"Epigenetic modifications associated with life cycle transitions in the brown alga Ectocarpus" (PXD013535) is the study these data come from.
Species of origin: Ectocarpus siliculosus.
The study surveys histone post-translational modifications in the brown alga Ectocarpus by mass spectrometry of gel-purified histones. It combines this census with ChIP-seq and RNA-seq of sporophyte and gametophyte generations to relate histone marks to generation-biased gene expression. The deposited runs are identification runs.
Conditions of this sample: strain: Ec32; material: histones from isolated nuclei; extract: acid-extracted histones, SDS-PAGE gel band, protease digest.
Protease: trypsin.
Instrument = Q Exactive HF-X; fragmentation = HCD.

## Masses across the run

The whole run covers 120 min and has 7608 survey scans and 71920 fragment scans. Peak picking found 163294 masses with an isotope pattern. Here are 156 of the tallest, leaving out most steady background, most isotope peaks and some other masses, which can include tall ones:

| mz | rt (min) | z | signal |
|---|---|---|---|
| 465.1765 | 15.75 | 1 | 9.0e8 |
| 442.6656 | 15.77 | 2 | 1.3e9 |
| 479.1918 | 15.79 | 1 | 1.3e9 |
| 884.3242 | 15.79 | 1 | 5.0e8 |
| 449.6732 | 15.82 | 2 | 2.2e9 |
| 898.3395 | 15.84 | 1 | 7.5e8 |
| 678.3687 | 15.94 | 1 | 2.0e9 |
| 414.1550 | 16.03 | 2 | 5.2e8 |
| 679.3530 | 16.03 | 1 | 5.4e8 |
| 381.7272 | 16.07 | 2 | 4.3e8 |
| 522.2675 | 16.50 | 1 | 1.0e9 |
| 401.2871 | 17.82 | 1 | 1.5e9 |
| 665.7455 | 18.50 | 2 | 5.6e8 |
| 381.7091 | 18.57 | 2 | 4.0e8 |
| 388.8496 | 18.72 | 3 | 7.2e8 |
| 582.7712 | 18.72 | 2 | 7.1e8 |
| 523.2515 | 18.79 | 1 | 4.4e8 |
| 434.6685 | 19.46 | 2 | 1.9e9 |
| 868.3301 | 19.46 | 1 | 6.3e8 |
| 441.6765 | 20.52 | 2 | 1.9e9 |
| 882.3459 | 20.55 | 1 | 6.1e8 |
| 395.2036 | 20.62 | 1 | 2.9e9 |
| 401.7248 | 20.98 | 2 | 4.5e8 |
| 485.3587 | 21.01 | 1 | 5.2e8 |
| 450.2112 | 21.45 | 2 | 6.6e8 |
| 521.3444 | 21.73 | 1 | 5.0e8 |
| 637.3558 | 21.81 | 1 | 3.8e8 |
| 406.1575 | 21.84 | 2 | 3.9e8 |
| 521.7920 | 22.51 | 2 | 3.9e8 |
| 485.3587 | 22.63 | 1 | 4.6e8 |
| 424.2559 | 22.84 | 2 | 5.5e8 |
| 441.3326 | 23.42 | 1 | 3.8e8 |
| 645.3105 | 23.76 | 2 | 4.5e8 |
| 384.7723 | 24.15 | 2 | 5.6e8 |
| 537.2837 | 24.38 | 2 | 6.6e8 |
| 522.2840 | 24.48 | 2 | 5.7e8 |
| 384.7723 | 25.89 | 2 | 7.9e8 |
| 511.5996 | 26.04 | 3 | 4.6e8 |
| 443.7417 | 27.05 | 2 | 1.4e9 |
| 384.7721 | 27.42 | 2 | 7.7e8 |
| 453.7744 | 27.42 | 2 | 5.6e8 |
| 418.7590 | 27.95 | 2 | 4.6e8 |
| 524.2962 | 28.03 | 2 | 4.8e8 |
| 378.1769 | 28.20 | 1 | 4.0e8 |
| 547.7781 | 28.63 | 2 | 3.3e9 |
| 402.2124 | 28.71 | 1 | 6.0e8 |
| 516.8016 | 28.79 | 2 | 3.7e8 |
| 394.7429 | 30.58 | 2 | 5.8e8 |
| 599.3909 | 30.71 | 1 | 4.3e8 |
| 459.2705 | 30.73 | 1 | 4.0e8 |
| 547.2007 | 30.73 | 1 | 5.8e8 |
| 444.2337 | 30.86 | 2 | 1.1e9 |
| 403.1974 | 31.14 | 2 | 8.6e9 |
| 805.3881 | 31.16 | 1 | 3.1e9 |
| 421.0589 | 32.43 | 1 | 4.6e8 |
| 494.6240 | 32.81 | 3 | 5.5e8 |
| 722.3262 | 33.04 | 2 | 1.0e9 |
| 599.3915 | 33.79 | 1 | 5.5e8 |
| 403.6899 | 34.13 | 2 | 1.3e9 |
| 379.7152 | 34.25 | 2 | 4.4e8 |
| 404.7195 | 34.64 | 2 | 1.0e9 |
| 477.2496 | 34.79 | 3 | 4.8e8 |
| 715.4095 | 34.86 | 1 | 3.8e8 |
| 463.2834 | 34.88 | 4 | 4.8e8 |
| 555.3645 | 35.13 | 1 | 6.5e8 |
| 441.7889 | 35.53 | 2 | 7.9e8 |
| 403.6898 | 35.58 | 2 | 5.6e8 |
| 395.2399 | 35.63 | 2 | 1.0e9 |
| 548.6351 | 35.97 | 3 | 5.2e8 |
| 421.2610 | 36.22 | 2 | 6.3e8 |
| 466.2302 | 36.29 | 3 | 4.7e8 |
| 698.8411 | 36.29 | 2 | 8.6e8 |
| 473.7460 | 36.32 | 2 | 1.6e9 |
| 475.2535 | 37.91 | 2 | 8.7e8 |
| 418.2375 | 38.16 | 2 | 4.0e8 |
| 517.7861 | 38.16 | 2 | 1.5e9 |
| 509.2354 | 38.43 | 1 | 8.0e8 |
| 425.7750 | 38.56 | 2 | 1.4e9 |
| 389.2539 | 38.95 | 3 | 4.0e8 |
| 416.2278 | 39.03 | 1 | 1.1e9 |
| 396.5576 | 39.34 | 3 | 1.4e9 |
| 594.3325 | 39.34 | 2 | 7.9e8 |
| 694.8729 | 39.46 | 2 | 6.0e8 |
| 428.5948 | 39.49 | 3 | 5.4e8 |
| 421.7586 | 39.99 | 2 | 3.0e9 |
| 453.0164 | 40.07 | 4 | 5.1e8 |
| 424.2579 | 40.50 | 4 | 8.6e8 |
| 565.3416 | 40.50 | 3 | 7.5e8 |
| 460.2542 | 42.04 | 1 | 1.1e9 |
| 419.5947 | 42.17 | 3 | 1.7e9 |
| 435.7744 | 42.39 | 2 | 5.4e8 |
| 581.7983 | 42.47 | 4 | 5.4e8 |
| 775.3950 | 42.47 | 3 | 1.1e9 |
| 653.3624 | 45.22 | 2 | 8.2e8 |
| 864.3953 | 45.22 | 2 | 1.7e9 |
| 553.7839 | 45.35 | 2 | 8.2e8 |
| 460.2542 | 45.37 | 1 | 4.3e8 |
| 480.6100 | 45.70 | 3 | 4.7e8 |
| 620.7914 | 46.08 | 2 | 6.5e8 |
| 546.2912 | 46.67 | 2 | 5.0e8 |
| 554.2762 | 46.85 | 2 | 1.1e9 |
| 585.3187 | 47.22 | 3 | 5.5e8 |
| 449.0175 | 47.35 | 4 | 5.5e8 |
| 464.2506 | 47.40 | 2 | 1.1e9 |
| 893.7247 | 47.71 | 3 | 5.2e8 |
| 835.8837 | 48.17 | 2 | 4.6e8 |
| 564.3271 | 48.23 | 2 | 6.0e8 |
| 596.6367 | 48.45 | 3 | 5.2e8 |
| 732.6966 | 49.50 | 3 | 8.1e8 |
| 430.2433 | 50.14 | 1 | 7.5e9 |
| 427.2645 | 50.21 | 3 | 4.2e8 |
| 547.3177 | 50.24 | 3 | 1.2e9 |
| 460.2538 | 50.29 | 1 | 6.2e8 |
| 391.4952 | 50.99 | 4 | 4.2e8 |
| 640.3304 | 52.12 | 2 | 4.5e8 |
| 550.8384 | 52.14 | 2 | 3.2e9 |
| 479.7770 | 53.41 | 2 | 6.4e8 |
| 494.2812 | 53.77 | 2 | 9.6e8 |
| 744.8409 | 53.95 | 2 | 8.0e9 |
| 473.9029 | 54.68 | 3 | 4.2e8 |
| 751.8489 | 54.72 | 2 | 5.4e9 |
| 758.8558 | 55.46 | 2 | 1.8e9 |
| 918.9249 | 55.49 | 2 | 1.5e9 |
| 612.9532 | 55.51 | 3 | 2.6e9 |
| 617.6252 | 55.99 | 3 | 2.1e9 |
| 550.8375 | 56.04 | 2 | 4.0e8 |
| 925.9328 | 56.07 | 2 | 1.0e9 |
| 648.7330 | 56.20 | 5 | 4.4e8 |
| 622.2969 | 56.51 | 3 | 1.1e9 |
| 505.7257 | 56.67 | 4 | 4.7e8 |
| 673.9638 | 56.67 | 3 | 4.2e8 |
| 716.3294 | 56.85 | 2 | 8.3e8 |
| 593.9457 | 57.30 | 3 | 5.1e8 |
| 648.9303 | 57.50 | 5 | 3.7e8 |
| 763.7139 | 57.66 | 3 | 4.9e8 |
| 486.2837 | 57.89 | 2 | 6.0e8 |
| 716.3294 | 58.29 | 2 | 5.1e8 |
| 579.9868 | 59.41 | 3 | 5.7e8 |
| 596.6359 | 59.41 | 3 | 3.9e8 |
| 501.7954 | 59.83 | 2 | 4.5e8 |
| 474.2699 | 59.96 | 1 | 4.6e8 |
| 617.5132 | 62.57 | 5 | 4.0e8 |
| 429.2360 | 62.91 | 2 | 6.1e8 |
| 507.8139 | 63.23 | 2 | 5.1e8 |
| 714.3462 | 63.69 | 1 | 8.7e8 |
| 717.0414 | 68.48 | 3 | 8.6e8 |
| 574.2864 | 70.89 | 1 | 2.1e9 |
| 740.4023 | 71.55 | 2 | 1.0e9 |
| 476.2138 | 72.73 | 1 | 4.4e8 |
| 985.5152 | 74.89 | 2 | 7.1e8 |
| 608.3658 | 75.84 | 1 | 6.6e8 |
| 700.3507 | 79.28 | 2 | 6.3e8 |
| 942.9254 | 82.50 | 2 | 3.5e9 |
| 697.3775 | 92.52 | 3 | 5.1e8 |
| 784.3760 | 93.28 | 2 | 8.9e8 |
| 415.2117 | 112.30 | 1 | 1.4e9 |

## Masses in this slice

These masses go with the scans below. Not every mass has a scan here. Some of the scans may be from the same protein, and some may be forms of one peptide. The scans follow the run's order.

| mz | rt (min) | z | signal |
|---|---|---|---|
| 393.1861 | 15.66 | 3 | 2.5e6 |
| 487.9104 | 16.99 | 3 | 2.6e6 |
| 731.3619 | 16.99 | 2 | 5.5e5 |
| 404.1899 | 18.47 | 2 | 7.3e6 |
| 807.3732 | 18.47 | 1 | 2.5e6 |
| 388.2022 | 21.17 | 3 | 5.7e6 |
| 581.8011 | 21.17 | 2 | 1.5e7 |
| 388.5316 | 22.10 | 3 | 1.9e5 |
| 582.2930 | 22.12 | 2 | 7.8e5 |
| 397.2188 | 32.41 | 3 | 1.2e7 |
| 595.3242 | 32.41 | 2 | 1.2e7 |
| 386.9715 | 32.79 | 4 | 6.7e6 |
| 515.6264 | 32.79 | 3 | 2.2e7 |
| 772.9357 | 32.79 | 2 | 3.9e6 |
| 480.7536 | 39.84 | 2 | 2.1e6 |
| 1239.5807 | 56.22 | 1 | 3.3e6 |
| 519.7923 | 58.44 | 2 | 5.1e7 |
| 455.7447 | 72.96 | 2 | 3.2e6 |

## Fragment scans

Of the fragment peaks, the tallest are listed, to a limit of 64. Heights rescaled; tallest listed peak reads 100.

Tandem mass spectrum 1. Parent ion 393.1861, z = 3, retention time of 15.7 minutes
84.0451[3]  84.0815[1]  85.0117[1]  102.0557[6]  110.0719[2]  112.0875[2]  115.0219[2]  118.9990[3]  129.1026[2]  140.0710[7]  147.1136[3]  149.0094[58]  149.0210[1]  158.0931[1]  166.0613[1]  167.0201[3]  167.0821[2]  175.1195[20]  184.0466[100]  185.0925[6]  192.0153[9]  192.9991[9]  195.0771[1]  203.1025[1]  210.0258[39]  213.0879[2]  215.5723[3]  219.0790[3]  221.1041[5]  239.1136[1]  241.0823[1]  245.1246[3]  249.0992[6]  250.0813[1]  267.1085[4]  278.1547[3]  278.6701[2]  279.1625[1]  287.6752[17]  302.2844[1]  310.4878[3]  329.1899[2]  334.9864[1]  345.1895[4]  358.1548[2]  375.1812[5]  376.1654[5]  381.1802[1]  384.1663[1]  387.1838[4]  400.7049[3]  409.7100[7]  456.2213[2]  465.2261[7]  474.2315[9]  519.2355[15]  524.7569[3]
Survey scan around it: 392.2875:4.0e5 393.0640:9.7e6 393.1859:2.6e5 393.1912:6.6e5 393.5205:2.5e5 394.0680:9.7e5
Plausible peptides:
#1 ETEEDKRDR (probable)
Protein: PDZ domain-containing protein (Esi_0082_0088, D8LTE7)
Interpreted peaks: y(1) 175.12; y(4)^2+ 287.68; y(7)^2+ 474.23; y(7)-H2O^2+ 465.23; y(6)^2+ 409.71; a(1) 102.06; prec-H2O^3+ 387.18; y(5)^2+ 345.19; E-H2O immonium 84.05; y(8)^2+ 524.76; y(6)-H2O^2+ 400.70; y(4)-H2O^2+ 278.67; b(2)-H2O 213.09; R-NH3 immonium 112.09; a(2) 203.10; y(4)-NH3^2+ 279.16; K-NH3 immonium 84.08; y(1)-NH3 158.09

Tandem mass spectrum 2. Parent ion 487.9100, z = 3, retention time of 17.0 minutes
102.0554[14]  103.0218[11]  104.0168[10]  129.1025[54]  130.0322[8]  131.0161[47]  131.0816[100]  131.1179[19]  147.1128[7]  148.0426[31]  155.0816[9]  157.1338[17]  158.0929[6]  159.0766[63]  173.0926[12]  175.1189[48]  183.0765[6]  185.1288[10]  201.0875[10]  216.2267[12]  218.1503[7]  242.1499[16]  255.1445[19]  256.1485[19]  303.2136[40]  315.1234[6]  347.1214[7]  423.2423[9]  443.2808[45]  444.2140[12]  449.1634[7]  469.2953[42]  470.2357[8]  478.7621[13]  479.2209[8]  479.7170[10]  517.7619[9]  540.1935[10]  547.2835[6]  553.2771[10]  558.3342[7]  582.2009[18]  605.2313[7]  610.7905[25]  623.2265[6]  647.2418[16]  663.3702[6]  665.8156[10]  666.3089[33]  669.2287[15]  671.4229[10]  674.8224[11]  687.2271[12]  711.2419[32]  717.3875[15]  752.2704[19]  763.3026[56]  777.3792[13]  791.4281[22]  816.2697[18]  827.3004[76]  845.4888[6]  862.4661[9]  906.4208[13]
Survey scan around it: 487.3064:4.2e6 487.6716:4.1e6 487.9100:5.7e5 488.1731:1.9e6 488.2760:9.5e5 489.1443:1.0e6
Plausible peptides:
#1 LQDAKETEEDKR (secure)
Protein: PDZ domain-containing protein (Esi_0082_0088, D8LTE7)
Interpreted peaks: y(1) 175.12; y(2) 303.21; y(11)-NH3^2+ 666.31; y(10)^2+ 610.79; b(2) 242.15; E immonium 102.06; y(6) 777.38; y(7) 906.42; y(11)^2+ 674.82; y(11)-H2O^2+ 665.82; y(9)^2+ 553.28; y(8)^2+ 517.76; y(4) 547.28; y(1)-NH3 158.09

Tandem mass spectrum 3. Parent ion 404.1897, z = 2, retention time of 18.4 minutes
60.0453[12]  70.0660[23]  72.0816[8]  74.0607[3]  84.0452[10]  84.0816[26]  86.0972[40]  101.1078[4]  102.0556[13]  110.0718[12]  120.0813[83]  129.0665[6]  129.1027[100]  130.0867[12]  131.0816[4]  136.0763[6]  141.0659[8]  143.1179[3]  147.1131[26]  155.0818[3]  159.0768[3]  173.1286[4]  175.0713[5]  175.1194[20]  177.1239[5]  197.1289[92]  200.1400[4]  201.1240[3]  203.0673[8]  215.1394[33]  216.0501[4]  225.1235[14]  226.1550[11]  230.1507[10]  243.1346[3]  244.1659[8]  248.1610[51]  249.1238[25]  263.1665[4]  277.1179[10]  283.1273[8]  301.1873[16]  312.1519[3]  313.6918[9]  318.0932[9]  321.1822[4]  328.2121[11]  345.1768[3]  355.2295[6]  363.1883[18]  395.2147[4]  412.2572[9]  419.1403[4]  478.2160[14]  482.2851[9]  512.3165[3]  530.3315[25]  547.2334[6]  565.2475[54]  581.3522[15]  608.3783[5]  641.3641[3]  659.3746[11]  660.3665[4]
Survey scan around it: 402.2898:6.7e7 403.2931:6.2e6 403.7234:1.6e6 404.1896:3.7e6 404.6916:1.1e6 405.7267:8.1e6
Plausible peptides:
#1 ELSDDTK (probable)
Protein: PDZ domain-containing protein (Esi_0082_0088, D8LTE7)
Interpreted peaks: y(1)-H2O 129.10; y(5) 565.25; y(2) 248.16; L/I immonium 86.10; a(2) 215.14; y(1) 147.11; K-NH3 immonium 84.08; y(3) 363.19; y(4) 478.22; b(2)-H2O 225.12; a(1) 102.06; y(1)-NH3 130.09; S immonium 60.05; y(2)-H2O 230.15; E-H2O immonium 84.05; internal-SDD 318.09; y(5)^2+ 283.13; y(5)-H2O 547.23; internal-SDDT 419.14; K immonium 101.11; b(2) 243.13; T immonium 74.06; y(3)-H2O 345.18

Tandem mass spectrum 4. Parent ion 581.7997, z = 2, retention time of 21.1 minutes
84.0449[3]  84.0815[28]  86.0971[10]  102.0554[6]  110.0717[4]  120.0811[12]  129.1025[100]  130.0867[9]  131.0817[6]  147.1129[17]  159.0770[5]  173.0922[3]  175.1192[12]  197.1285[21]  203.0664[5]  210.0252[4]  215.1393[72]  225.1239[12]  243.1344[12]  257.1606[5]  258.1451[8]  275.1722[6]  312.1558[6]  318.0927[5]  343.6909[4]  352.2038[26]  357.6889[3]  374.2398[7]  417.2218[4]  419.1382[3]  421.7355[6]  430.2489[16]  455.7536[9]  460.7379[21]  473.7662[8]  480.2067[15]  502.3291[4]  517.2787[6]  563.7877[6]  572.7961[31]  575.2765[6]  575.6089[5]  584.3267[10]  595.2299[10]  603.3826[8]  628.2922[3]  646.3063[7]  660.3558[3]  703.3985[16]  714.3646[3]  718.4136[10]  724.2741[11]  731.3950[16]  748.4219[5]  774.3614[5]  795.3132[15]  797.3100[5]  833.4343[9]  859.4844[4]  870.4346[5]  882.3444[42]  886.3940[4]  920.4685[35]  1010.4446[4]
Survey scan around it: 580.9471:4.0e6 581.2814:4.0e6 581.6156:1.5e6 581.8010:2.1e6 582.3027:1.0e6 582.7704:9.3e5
Compared with scan 3, this peptide measures about 355.22 Da heavier. Recurring here: scan 3's b(2) and y(1). Moved by the same mass, divided by the ion's charge: scan 3's y(2) to 603.38 (y(5) here), y(3) to 718.41 (y(6) here), y(4) to 833.43 (y(7) here), y(5) to 920.47 (y(8) here), y(5)^2+ to 460.74 (y(8)^2+ here).
Plausible peptides:
#1 ELSDDTKVQK (secure)
Protein: PDZ domain-containing protein (Esi_0082_0088, D8LTE7)
Interpreted peaks: y(1)-H2O 129.10; a(2) 215.14; y(8) 920.47; prec-H2O^2+ 572.80; K-NH3 immonium 84.08; y(8)^2+ 460.74; y(1) 147.11; b(2) 243.13; b(2)-H2O 225.12; y(6) 718.41; L/I immonium 86.10; y(7) 833.43; y(1)-NH3 130.09; y(2)-NH3 258.15; y(5) 603.38; y(3) 374.24; y(2) 275.17; b(3)-H2O 312.16; y(9)^2+ 517.28; a(1) 102.06; internal-SDD 318.09; y(2)-H2O 257.16; y(7)^2+ 417.22; E-H2O immonium 84.04; internal-SDDT 419.14

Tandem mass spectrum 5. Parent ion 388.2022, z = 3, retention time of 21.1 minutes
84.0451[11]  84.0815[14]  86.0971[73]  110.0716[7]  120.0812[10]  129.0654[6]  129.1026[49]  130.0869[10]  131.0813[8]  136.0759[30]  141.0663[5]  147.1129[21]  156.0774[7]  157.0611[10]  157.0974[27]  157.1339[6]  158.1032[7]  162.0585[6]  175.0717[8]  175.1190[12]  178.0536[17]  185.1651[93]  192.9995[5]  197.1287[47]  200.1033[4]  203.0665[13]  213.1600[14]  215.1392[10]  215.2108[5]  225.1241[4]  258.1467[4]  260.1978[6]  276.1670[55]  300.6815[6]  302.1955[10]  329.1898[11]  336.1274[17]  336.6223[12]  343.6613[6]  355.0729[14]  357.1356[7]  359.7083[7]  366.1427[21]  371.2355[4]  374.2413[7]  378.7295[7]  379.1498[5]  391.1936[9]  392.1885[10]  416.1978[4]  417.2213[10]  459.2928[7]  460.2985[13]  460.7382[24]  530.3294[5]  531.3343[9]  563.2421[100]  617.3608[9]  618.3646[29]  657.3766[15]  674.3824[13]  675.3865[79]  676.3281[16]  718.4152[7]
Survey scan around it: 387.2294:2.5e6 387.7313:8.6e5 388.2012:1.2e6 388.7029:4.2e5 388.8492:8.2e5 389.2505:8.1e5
The same neutral mass as scan 4, in a different charge state and at about the same time. Recurring here: scan 4's y(1), y(3), y(6), y(7)^2+ and y(8)^2+.
Plausible peptides:
#1 ELSDDTKVQK (secure)
Protein: PDZ domain-containing protein (Esi_0082_0088, D8LTE7)
Interpreted peaks: L/I immonium 86.10; y(1)-H2O 129.10; y(8)^2+ 460.74; y(1) 147.11; K-NH3 immonium 84.08; E-H2O immonium 84.05; y(1)-NH3 130.09; y(7)^2+ 417.22; y(5)^2+ 302.20; a(2) 215.14; y(3) 374.24; y(6) 718.42; y(6)^2+ 359.71; b(2)-H2O 225.12; y(2)-NH3 258.15

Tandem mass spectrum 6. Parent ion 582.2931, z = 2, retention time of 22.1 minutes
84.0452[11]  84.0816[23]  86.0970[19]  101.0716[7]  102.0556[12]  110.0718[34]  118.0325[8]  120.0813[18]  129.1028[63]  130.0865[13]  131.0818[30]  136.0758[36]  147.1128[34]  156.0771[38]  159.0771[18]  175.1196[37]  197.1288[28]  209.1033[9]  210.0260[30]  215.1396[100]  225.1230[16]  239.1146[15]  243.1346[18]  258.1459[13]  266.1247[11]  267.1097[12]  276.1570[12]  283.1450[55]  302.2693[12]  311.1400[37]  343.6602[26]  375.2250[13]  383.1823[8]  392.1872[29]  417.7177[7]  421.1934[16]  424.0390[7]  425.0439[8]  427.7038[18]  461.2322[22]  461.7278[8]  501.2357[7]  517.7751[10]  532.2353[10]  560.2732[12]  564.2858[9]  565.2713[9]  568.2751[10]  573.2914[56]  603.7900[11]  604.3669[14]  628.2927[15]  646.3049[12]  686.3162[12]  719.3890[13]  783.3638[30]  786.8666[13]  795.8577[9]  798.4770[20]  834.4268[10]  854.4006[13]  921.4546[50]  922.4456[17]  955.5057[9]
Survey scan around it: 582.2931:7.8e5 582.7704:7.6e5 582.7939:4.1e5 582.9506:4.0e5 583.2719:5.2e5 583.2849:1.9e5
Against scan 4, this peptide measures about 0.99 Da heavier. The peaks in common include that scan's b(2) and y(1). Shifted by that mass: that scan's y(2) to 276.16, y(3) to 375.23, y(5) to 604.37, y(6) to 719.39, y(7) to 834.43.
Plausible peptides:
#1 ELSDDTKVQ[Deamidated]K (secure)
Protein: PDZ domain-containing protein (Esi_0082_0088, D8LTE7)
Interpreted peaks: a(2) 215.14; y(1)-H2O 129.10; prec-H2O^2+ 573.29; y(8) 921.45; y(1) 147.11; K-NH3 immonium 84.08; y(8)^2+ 461.23; L/I immonium 86.10; b(2) 243.13; b(2)-H2O 225.12; y(5) 604.37; y(1)-NH3 130.09; y(2)-H2O 258.15; y(3) 375.23; y(6) 719.39; a(1) 102.06; y(2) 276.16; E-H2O immonium 84.05; y(7) 834.43; y(9)^2+ 517.78; y(7)^2+ 417.72

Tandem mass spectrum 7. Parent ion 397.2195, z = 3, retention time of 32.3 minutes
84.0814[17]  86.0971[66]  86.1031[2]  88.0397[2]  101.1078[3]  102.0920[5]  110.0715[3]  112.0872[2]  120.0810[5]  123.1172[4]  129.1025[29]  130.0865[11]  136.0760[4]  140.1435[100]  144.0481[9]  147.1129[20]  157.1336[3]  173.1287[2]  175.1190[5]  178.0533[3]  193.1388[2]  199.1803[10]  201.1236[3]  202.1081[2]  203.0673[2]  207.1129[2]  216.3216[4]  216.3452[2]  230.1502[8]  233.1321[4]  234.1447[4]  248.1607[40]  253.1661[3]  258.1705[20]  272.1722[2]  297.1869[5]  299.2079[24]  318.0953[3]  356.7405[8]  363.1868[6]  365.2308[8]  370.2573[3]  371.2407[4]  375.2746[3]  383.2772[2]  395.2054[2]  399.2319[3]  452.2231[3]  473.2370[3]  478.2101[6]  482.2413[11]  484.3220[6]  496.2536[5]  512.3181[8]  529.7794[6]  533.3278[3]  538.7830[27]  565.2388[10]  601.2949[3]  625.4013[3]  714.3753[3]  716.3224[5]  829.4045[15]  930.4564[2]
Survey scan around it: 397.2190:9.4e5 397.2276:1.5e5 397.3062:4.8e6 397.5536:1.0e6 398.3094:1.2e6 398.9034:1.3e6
Relative to scan 3, the neutral mass is about 382.27 Da heavier. Recurring here: that scan's y(1), y(2), y(3), y(4) and y(5). Moved by the same mass: that scan's b(2) to 625.40 (b(5) here).
Plausible peptides:
#1 LLRELSDDTK (secure)
Protein: PDZ domain-containing protein (Esi_0082_0088, D8LTE7)
Interpreted peaks: L/I immonium 86.10; y(2) 248.16; y(1)-H2O 129.10; y(9)^2+ 538.78; y(1) 147.11; K-NH3 immonium 84.08; y(8)^2+ 482.24; y(1)-NH3 130.09; y(5) 565.24; a(2) 199.18; b(4) 512.32; y(2)-H2O 230.15; a(4) 484.32; y(3) 363.19; y(4) 478.21; y(9)-H2O^2+ 529.78; b(5) 625.40; internal-LRE 399.23; y(8)-H2O^2+ 473.24; K immonium 101.11; internal-SDD 318.10; R-NH3 immonium 112.09; b(3) 383.28; D immonium 88.04

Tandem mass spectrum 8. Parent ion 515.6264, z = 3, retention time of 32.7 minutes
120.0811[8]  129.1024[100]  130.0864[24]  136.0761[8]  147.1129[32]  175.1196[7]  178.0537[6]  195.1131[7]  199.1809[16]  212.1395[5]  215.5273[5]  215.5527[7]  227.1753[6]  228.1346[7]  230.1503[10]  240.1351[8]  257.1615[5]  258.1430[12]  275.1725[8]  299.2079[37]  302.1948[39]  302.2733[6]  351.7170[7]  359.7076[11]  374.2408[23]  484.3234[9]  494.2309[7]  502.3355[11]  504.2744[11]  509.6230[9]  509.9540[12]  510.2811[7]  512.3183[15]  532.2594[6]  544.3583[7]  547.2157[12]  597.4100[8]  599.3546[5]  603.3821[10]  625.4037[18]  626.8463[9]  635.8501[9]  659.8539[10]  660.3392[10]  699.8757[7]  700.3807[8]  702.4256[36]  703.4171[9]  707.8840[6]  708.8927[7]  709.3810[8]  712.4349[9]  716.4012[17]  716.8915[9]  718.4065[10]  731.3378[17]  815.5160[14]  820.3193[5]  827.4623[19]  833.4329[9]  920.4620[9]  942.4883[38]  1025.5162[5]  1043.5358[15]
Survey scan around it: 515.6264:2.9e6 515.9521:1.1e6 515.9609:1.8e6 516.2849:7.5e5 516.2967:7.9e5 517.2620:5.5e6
Compared with scan 7, the neutral mass is about 355.22 Da heavier. Shared peaks include that scan's b(4), b(5) and y(1). Moved by the same mass, divided by the ion's charge: scan 7's y(2) to 603.38 (y(5) here), y(3) to 718.41 (y(6) here), y(4) to 833.43 (y(7) here), y(5) to 920.46 (y(8) here), y(8)^2+ to 659.85 (y(11)^2+ here).
Plausible peptides:
#1 LLRELSDDTKVQK (secure)
Protein: PDZ domain-containing protein (Esi_0082_0088, D8LTE7)
Interpreted peaks: y(1)-H2O 129.10; y(5)^2+ 302.19; b(8) 942.49; y(1) 147.11; y(1)-NH3 130.09; y(3) 374.24; b(7) 827.46; b(5) 625.40; a(2) 199.18; b(9) 1043.54; b(4) 512.32; y(2)-NH3 258.14; prec-NH3^3+ 509.95; y(6)^2+ 359.71; y(4) 502.34; y(11)^2+ 659.85; y(5) 603.38; internal-TK 230.15; y(6) 718.41; b(6) 712.43; y(8) 920.46; y(7) 833.43; b(11)-H2O^2+ 626.85; prec-H2O^3+ 509.62; y(4)-H2O 484.32; b(11)^2+ 635.85; a(5) 597.41; b(12)^2+ isotope 700.38; y(2) 275.17; b(12)^2+ 699.88; internal-VQ 228.13; y(12)-NH3^2+ 707.88; b(2) 227.18; internal-TK-H2O 212.14; y(2)-H2O 257.16; b(9)-H2O 1025.52

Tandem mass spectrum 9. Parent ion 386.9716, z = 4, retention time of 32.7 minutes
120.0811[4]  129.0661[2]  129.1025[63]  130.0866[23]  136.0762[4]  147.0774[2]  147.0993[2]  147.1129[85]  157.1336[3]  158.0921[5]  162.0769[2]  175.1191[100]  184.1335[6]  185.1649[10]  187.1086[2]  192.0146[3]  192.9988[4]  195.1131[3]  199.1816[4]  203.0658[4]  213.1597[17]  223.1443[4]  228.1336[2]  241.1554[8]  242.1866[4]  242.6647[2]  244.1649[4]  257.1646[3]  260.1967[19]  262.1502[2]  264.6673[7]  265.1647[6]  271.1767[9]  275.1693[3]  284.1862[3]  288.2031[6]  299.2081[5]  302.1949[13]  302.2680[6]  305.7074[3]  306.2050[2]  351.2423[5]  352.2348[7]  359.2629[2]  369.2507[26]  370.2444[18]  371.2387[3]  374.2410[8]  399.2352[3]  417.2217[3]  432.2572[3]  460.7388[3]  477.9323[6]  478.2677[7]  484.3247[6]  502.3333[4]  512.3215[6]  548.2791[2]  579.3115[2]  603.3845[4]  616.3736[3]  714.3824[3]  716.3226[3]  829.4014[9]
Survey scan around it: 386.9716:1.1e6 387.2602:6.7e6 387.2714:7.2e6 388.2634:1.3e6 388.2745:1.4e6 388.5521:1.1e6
Same neutral mass as scan 8, in a different charge state and at about the same time. Recurring here: scan 8's b(4), y(1), y(2), y(3), y(4), y(5) and y(5)^2+.
Plausible peptides:
#1 LLRELSDDTKVQK (secure)
Protein: PDZ domain-containing protein (Esi_0082_0088, D8LTE7)
Interpreted peaks: y(1) 147.11; y(1)-H2O 129.10; y(1)-NH3 130.09; y(5)^2+ 302.19; y(3) 374.24; y(12)^3+ isotope 478.27; b(4) 512.32; y(12)^3+ 477.93; y(4)-H2O 484.32; a(2) 199.18; y(4) 502.33; y(5) 603.38; y(8)^2+ 460.74; internal-LRE 399.24; y(7)^2+ 417.22; y(2) 275.17

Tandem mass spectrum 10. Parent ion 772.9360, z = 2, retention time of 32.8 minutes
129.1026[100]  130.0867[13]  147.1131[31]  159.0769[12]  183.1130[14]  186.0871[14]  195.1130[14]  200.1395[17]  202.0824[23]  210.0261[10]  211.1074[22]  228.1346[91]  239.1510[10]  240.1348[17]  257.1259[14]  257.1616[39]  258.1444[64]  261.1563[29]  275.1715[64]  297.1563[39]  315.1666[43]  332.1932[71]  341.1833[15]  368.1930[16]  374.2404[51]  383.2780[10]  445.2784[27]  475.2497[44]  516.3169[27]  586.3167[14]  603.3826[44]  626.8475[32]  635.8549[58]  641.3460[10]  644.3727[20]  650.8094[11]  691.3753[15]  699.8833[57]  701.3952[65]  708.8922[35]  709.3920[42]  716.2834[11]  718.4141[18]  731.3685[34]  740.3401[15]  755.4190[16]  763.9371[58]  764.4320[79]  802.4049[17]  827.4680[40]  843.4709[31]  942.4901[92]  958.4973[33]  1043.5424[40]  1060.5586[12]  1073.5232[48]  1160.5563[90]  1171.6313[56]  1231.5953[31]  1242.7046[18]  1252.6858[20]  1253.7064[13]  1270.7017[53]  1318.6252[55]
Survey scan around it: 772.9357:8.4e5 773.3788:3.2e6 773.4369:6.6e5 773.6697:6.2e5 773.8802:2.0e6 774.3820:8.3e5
The same neutral mass as scan 8, in a different charge state and at about the same time. The peaks in common include that scan's b(9), b(11)^2+, b(12)^2+, y(1), y(2), y(3), y(5) and y(6).
Plausible peptides:
#1 LLRELSDDTKVQK (secure)
Protein: PDZ domain-containing protein (Esi_0082_0088, D8LTE7)
Interpreted peaks: y(1)-H2O 129.10; b(8) 942.49; prec-H2O^2+ isotope 764.43; y(2) 275.17; y(2)-NH3 258.14; b(11)^2+ 635.85; prec-H2O^2+ 763.94; b(12)^2+ 699.88; b(10) 1171.63; b(11) 1270.70; y(3) 374.24; y(5) 603.38; b(9) 1043.54; b(7) 827.47; y(2)-H2O 257.16; b(11)-H2O^2+ 626.85; y(1) 147.11; b(11)-H2O 1252.69; a(11) 1242.70; y(6) 718.41; b(12)-NH3^2+ 691.38; b(10)^2+ 586.32; y(1)-NH3 130.09; b(3) 383.28
Likely interfering peptide: INSASDDAAGQAIANK/2 at m/z 773.38, with b(2) 228.13; y(2) 261.16; b(3) 315.17; y(3) 332.19; y(4) 445.28; y(5) 516.32; y(6) 644.37; y(7) 701.40; y(9) 843.47; y(10) 958.50; y(11) 1073.52; y(12) 1160.56; y(13) 1231.60; y(14) 1318.63

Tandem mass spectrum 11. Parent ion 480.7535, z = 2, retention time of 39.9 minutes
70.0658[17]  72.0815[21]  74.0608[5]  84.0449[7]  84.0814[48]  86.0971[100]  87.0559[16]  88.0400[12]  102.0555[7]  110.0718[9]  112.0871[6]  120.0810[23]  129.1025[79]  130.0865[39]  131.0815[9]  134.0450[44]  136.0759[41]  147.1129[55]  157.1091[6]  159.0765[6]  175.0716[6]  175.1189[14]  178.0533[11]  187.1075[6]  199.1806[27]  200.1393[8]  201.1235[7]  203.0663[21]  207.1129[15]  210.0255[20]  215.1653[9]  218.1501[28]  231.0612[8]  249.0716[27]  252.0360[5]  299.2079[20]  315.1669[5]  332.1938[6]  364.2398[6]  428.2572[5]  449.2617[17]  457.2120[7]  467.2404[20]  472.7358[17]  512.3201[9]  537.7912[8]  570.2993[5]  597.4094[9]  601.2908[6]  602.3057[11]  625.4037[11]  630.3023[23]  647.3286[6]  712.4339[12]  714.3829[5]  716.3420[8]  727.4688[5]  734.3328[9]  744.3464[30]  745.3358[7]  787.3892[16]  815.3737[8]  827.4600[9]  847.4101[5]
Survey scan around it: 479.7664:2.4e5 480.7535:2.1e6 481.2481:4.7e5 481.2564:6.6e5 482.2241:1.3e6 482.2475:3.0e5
Against scan 7, the neutral mass is about 229.14 Da lighter. Shared peaks include scan 7's b(4) and b(5). Shifted by that mass: that scan's y(3) to 134.05 (y(1) here), y(4) to 249.07 (y(2) here).
Plausible peptides:
#1 LLRELSDD (secure)
Protein: PDZ domain-containing protein (Esi_0082_0088, D8LTE7)
Interpreted peaks: L/I immonium 86.10; y(1) 134.05; a(2) 199.18; y(2) 249.07; b(6) 712.43; D immonium 88.04; b(5) 625.40; y(6) 734.33; b(4) 512.32; a(5) 597.41; b(7) 827.46; y(2)-H2O 231.06; E-H2O immonium 84.04; E immonium 102.06; R-NH3 immonium 112.09; y(7) 847.41

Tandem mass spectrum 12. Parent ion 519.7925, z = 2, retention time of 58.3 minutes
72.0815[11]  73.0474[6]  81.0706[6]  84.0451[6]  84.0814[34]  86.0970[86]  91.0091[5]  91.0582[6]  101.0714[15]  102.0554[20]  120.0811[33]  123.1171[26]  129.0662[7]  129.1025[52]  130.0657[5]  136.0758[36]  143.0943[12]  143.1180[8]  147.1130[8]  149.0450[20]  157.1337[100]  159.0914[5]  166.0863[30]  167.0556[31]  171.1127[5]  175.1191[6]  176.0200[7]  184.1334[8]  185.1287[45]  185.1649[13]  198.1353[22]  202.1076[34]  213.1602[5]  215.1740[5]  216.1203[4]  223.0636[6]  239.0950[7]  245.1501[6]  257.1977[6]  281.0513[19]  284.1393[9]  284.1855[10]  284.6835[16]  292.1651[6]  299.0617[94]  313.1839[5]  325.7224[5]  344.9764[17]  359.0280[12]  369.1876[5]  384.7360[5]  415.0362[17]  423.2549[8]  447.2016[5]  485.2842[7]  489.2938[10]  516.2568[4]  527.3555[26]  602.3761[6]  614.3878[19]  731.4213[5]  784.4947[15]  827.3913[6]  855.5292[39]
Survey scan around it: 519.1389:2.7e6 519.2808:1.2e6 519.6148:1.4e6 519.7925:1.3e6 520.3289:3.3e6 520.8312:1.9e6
Plausible peptides:
#1 KKPWYGLF (probable)
Protein: PDZ domain-containing protein (Esi_0082_0088, D8LTE7)
Interpreted peaks: L/I immonium 86.10; Y immonium 136.08; K-NH3 immonium 84.08; F immonium 120.08; y(1) 166.09; b(2) 257.20; W immonium 159.09
Likely interfering peptide: AIAGISPGLIK/2 at m/z 520.33, with y(1) 147.11; b(2) 185.13; y(5) 527.36; y(6) 614.39; y(8) 784.49; y(9) 855.53

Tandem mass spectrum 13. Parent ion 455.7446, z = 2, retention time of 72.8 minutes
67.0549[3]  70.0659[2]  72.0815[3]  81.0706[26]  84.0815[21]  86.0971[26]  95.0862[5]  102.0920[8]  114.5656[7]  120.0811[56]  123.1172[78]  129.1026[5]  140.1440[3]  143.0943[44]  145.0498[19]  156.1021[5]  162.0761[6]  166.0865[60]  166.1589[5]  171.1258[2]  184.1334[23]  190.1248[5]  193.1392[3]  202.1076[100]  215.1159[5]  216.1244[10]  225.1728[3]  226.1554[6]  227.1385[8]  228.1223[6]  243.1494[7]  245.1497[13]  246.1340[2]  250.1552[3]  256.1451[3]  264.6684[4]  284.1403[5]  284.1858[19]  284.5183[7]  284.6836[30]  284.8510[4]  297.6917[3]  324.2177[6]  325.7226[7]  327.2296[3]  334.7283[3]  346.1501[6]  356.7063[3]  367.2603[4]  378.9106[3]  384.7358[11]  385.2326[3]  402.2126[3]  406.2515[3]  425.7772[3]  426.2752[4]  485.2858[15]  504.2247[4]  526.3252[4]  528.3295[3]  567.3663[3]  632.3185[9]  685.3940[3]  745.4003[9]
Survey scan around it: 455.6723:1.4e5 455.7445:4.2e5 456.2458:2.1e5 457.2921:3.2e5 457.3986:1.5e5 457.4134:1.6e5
Plausible peptides:
#1 KPWYGLF (probable)
Protein: PDZ domain-containing protein (Esi_0082_0088, D8LTE7)
Interpreted peaks: y(1) 166.09; F immonium 120.08; L/I immonium 86.10; K-NH3 immonium 84.08; b(5) 632.32; b(6) 745.40; b(2) 226.16; internal-PWYG 504.22; P immonium 70.07

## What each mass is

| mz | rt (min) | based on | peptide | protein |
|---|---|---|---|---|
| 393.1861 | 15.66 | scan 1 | ETEEDKRDR | PDZ domain-containing protein (D8LTE7) |
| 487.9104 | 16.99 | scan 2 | LQDAKETEEDKR | PDZ domain-containing protein (D8LTE7) |
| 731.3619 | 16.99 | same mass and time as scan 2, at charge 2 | LQDAKETEEDKR | PDZ domain-containing protein (D8LTE7) |
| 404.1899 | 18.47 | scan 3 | ELSDDTK | PDZ domain-containing protein (D8LTE7) |
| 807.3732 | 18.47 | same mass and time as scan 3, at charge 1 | ELSDDTK | PDZ domain-containing protein (D8LTE7) |
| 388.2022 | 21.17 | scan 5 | ELSDDTKVQK | PDZ domain-containing protein (D8LTE7) |
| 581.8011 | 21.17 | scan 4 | ELSDDTKVQK | PDZ domain-containing protein (D8LTE7) |
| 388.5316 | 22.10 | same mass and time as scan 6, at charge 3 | ELSDDTKVQ[Deamidated]K | PDZ domain-containing protein (D8LTE7) |
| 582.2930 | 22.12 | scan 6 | ELSDDTKVQ[Deamidated]K | PDZ domain-containing protein (D8LTE7) |
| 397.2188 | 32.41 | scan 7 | LLRELSDDTK | PDZ domain-containing protein (D8LTE7) |
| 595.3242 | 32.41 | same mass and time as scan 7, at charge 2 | LLRELSDDTK | PDZ domain-containing protein (D8LTE7) |
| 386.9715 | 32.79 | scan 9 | LLRELSDDTKVQK | PDZ domain-containing protein (D8LTE7) |
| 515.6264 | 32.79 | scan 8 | LLRELSDDTKVQK | PDZ domain-containing protein (D8LTE7) |
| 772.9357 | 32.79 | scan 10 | LLRELSDDTKVQK | PDZ domain-containing protein (D8LTE7) |
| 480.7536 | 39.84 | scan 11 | LLRELSDD | PDZ domain-containing protein (D8LTE7) |
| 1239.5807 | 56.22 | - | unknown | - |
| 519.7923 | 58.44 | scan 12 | KKPWYGLF | PDZ domain-containing protein (D8LTE7) |
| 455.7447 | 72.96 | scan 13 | KPWYGLF | PDZ domain-containing protein (D8LTE7) |

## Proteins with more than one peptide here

- Scans 1, 2, 3, 4, 5, 6, 7, 8, 9, 10, 11, 12 and 13: 9 peptides of PDZ domain-containing protein (Esi_0082_0088, D8LTE7). These scans cover residues 184-218 of its 218 residues.